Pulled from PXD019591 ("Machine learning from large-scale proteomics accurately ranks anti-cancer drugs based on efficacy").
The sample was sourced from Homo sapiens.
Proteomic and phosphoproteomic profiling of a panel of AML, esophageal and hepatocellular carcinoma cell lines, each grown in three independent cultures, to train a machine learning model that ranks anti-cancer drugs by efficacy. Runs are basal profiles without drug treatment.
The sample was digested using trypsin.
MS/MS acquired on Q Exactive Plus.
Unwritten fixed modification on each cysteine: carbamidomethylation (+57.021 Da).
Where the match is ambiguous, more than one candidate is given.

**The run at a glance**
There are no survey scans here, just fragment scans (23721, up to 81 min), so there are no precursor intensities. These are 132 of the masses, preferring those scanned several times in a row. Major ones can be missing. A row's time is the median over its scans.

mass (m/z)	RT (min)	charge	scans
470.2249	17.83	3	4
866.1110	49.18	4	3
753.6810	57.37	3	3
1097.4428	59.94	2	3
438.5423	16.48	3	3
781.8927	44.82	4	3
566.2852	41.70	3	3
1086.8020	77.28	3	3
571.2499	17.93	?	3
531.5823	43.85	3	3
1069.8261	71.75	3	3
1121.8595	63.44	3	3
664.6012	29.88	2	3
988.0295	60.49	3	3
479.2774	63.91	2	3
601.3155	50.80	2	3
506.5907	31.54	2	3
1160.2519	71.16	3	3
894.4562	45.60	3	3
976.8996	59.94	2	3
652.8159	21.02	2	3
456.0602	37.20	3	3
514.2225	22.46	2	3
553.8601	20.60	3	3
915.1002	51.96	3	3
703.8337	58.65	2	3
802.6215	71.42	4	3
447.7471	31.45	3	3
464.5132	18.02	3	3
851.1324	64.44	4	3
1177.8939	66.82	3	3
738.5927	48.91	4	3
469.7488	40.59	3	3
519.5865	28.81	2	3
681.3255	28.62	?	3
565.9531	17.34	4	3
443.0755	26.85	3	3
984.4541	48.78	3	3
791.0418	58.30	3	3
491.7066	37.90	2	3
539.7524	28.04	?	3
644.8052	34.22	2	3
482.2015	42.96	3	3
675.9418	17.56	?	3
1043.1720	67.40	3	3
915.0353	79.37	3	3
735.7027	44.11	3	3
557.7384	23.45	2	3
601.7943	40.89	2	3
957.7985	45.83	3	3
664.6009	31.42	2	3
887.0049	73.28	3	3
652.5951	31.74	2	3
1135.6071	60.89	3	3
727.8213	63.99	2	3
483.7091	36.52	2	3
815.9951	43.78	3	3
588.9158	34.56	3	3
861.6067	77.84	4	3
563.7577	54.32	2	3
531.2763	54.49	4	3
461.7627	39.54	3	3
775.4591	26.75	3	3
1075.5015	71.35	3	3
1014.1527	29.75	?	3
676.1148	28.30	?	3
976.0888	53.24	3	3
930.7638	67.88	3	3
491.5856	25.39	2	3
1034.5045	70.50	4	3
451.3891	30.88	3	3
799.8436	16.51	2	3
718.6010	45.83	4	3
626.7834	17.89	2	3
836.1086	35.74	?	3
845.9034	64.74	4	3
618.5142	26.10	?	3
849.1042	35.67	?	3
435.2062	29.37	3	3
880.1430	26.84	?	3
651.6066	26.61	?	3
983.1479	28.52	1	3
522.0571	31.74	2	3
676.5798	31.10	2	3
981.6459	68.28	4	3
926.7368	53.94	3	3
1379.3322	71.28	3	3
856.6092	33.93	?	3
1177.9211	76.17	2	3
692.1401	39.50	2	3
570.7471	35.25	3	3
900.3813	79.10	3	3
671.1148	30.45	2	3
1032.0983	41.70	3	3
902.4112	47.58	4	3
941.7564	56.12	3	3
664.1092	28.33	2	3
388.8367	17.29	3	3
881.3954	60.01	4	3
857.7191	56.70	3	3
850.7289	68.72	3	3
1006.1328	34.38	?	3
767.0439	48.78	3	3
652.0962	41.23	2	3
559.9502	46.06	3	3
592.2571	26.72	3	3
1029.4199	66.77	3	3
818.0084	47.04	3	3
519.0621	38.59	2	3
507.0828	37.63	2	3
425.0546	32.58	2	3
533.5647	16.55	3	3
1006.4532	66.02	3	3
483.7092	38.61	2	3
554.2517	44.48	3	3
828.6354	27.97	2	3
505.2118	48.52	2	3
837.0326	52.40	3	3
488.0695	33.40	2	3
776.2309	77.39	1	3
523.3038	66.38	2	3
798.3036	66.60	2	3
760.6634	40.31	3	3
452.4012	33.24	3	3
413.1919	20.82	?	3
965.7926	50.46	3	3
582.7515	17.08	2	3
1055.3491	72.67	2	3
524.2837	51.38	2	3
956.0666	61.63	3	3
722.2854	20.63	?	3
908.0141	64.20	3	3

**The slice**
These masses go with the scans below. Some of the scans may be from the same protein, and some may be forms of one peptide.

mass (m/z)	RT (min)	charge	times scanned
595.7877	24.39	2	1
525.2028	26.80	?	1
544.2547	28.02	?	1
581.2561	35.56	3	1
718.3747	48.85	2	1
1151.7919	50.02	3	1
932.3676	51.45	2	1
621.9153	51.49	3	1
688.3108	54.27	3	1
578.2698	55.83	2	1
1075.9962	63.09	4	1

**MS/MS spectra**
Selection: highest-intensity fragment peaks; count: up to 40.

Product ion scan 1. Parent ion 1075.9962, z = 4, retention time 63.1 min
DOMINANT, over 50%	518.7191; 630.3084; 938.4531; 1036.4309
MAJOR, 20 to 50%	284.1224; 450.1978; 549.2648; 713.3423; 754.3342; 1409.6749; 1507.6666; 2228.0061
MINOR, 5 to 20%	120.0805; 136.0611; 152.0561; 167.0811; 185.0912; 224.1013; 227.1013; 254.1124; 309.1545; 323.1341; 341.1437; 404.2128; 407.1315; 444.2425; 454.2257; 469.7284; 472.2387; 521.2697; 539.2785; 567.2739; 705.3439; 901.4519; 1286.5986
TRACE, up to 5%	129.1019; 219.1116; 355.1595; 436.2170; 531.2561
Fragment matches:
120.0805  immonium F
129.1019  y1-H2O
167.0811  internal PS-H2O
185.0912  internal PS
219.1116  b2
227.1013  internal PE
284.1224  internal PEG
355.1595  internal PEQ
404.2128  y3
407.1315  internal PQT(ph)
469.7284  y8-H3PO4 2+
472.2387  internal PSSSL
518.7191  y8 2+
567.2739  internal PEGPSV
630.3084  y5
705.3439  y13-H3PO4 2+
713.3423  y6-H3PO4
754.3342  y13 2+
901.4519  b8
938.4531  y8-H3PO4
1036.4309  y8
1286.5986  b12
1409.6749  y13-H3PO4
1507.6666  y13
2228.0061  b21
Call: FATSLPHFPGCAGPTEDELSLPEGPSVPSSSLPQT(ph)PEQEK - tentative

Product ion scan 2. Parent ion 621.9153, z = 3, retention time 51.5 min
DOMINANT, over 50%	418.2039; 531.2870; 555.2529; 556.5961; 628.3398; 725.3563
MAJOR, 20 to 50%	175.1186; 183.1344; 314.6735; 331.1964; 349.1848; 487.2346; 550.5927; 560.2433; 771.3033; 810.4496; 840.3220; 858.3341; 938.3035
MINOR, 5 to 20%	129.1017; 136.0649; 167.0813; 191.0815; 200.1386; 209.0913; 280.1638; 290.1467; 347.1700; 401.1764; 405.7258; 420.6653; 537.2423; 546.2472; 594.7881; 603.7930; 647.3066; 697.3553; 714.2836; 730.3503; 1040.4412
Fragment matches:
175.1186  y1
191.0815  b2-H2O
209.0913  b2
290.1467  y2
314.6735  y5 2+
349.1848  y6-H3PO4 2+
401.1764  y3-NH3
405.7258  y7-H3PO4 2+
418.2039  y3
531.2870  y4
603.7930  y11-H3PO4 2+
628.3398  y5
647.3066  y12-H3PO4 2+
697.3553  y6-H3PO4
714.2836  b7-H3PO4
771.3033  b8-H3PO4
810.4496  y7-H3PO4
858.3341  b9-H3PO4
938.3035  b9-H2O
Call: (pyro)-QPS(ph)PSHDGSLS(ph)PLQDR - good; else (pyro)-QPSPS(ph)HDGSLS(ph)PLQDR - speculative
The fragments leave the site open.

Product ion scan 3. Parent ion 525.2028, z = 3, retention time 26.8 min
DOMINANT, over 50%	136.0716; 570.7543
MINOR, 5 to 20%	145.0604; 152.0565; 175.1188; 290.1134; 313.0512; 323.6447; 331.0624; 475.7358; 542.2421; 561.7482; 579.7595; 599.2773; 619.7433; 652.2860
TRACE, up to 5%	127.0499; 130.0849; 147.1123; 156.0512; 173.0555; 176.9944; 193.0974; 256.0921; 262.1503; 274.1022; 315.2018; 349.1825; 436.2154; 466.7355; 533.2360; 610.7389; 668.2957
Fragment matches:
145.0604  a2
173.0555  b2
175.1188  y1
262.1503  y2
349.1825  y3
436.2154  y4
542.2421  y10-H3PO4 2+
570.7543  y11-H3PO4 2+
599.2773  y5
610.7389  y11-H2O 2+
619.7433  y11 2+
652.2860  y12-H3PO4 2+
668.2957  y6-H3PO4
Call: DGYGGSRDS(ph)YSSSR - fair; else DGYGGS(ph)RDSYSSSR - speculative
The fragments leave the site open.

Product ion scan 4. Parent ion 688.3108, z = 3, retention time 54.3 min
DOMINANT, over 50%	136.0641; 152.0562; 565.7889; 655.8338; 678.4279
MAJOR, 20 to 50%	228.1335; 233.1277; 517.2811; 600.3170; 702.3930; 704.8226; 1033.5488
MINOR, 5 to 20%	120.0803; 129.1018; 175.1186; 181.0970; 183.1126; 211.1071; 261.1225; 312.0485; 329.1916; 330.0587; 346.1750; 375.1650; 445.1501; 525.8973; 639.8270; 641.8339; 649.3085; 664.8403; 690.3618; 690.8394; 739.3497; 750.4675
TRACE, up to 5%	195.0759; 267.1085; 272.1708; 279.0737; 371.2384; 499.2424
Fragment matches:
175.1186  y1
211.1071  b2-NH3
228.1335  b2
329.1916  y3
375.1650  internal NPY
517.2811  y9 2+
600.3170  y11-H3PO4 2+
649.3085  y11 2+
702.3930  y6
739.3497  y13-H3PO4 2+
1033.5488  y9
Call: LNPYPT(ph)PS(ph)PPHPLYPGR - good

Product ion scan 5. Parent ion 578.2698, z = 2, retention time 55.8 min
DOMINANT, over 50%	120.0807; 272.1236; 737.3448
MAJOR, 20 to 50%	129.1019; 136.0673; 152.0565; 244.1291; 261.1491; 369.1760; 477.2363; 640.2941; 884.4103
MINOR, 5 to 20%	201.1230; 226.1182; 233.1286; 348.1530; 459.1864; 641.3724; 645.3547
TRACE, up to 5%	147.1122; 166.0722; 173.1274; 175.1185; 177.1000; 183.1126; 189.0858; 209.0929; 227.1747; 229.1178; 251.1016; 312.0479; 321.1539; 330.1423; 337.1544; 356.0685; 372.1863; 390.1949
Fragment matches: no assignments
Call: none found

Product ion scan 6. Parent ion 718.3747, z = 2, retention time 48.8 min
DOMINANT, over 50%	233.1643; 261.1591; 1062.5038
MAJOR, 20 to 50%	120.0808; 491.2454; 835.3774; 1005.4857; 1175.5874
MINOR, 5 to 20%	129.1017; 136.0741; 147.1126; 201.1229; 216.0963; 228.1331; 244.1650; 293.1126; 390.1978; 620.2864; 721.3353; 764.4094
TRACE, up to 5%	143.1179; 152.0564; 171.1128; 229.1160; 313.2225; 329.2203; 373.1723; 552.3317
Fragment matches:
120.0808  immonium F
129.1017  y1-H2O
143.1179  internal IG-CO
147.1126  y1
171.1128  internal IG
216.0963  internal NT
228.1331  internal LN
233.1643  a2
261.1591  b2
373.1723  y3-NH3
390.1978  y3
491.2454  y4
620.2864  y5
721.3353  y6
835.3774  y7
1005.4857  y9
1062.5038  y10
1175.5874  y11
Call: LFIGGLNTETNEK - firm

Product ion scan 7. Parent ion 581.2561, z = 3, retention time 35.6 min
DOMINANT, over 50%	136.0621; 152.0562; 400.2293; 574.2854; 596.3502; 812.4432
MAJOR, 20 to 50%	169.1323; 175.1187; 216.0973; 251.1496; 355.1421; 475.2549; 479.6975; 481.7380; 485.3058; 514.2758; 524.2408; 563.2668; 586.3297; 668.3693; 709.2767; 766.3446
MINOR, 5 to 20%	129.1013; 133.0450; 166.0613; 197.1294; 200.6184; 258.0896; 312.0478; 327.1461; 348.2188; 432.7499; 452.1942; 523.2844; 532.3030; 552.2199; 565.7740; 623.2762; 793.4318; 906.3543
Fragment matches:
175.1187  y1
200.6184  y3 2+
355.1421  internal PPC
400.2293  y3
452.1942  internal PPCP
574.2854  y10-H3PO4 2+
596.3502  y5
623.2762  y10 2+
709.2767  internal PPCPPC
793.4318  y7-H3PO4
Call: AAPPCPPCQS(ph)PVPQR - good

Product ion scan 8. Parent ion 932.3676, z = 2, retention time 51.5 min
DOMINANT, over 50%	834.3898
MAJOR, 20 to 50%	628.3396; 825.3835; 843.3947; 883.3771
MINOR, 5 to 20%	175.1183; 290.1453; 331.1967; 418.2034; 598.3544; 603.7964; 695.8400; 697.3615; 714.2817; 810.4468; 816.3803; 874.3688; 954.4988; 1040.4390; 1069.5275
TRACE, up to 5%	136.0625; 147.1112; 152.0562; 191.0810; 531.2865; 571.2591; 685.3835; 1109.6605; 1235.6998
Same neutral mass as scan 2, in a different charge state and at about the same time. Recurring here: scan 2's y1, y2, y3, y4 and y5.
Fragment matches:
175.1183  y1
191.0810  b2-H2O
290.1453  y2
418.2034  y3
531.2865  y4
603.7964  y11-H3PO4 2+
628.3396  y5
695.8400  y13-H3PO4 2+
697.3615  y6-H3PO4
714.2817  b7-H3PO4
810.4468  y7-H3PO4
883.3771  parent-H3PO4 2+
954.4988  y9-H3PO4
1069.5275  y10-H3PO4
Call: (pyro)-QPS(ph)PSHDGSLS(ph)PLQDR - good

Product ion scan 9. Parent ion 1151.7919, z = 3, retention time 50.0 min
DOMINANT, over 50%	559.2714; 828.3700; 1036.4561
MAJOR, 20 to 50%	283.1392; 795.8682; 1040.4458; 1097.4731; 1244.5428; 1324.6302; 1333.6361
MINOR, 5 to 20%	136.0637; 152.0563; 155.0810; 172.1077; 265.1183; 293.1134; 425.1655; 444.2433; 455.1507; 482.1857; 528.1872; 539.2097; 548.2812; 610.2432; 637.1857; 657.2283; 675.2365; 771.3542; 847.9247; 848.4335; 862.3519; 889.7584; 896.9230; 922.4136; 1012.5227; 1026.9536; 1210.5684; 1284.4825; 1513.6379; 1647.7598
Fragment matches:
155.0810  internal GP
425.1655  internal PPDD
482.1857  internal PPDDG
528.1872  b7-H2O
539.2097  internal PDGPDG
559.2714  y5
637.1857  internal PS(ph)EAGD
657.2283  b8-H2O
675.2365  b8
771.3542  y7
795.8682  y16 2+
828.3700  y8
1036.4561  y21 2+
1040.4458  y10
1097.4731  y11
1210.5684  y12
1284.4825  b15-H3PO4
1647.7598  y17
Call: GGGGDMAEPS(ph)EAGDAPPDDGPPGELGPDGPDGPEEK - good

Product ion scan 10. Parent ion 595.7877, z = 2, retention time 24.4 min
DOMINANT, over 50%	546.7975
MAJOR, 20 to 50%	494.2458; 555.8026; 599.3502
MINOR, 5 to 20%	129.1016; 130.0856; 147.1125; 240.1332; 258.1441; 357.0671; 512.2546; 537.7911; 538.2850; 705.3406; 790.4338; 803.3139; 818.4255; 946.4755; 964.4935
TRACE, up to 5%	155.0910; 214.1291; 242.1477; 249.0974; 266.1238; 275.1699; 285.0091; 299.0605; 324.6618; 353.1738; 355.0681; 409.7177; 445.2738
Fragment matches:
129.1016  y1-H2O
130.0856  y1-NH3
147.1125  y1
214.1291  b2
242.1477  internal LQ
258.1441  y2-NH3
275.1699  y2
324.6618  b8-H3PO4 2+
353.1738  b9-H3PO4 2+
409.7177  b10-H3PO4 2+
445.2738  y4
494.2458  b6-H3PO4
546.7975  parent-H3PO4 2+
599.3502  y6
705.3406  b9-H3PO4
803.3139  b9
818.4255  b10-H3PO4
946.4755  b11-H3PO4
Call: RGPGGS(ph)PGGLQK - firm

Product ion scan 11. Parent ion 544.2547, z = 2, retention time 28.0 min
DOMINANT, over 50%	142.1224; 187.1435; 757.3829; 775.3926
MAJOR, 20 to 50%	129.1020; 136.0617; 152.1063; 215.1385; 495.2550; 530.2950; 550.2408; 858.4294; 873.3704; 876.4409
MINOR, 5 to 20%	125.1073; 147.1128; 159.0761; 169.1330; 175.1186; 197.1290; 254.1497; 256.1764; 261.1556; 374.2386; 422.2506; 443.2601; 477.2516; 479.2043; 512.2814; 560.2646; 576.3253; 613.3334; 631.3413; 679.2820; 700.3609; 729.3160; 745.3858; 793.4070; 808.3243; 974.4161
Fragment matches:
129.1020  y1-H2O
147.1128  y1
159.0761  internal TG
187.1435  a2
197.1290  b2-H2O
215.1385  b2
254.1497  b3-H2O
261.1556  y2
374.2386  y3
443.2601  y4-H3PO4
530.2950  y5-H3PO4
631.3413  y6-H3PO4
729.3160  y6
775.3926  y8-H3PO4
873.3704  y8
876.4409  y9-H3PO4
974.4161  y9
Call: LTGSTSS(ph)LNK - good; else LTGSTS(ph)SLNK - speculative
The fragments leave the site open.

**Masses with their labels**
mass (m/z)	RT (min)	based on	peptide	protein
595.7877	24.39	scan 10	RGPGGS(ph)PGGLQK	PPP1R14A
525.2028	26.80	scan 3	DGYGGSRDS(ph)YSSSR (site uncertain)	RBMX (or a close relative)
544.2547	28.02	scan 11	LTGSTSS(ph)LNK (site uncertain)	EXOC1 (or a close relative)
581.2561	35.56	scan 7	AAPPCPPCQS(ph)PVPQR	TBKBP1
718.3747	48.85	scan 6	LFIGGLNTETNEK	RBMX (or a close relative)
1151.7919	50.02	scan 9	GGGGDMAEPS(ph)EAGDAPPDDGPPGELGPDGPDGPEEK	SNRNP70
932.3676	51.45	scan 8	(pyro)-QPS(ph)PSHDGSLS(ph)PLQDR	PPP1R14A
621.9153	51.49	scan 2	(pyro)-QPS(ph)PSHDGSLS(ph)PLQDR (site uncertain)	PPP1R14A
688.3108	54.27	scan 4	LNPYPT(ph)PS(ph)PPHPLYPGR	TJAP1
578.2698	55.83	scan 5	unlabelled	-
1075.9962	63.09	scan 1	FATSLPHFPGCAGPTEDELSLPEGPSVPSSSLPQT(ph)PEQEK (uncertain)	WDR62, if the peptide is right

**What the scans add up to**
- Scans 2, 8 and 10: 2 peptides of Protein phosphatase 1 regulatory subunit 14A (PPP1R14A, Q96A00). These scans cover residues 21-32 and 126-141 of its 147 residues.
- Scans 3 and 6: 2 peptides of RNA-binding motif protein, X chromosome (RBMX, P38159). These scans cover residues 10-22 and 318-331 of its 391 residues. Each could also come from a close relative.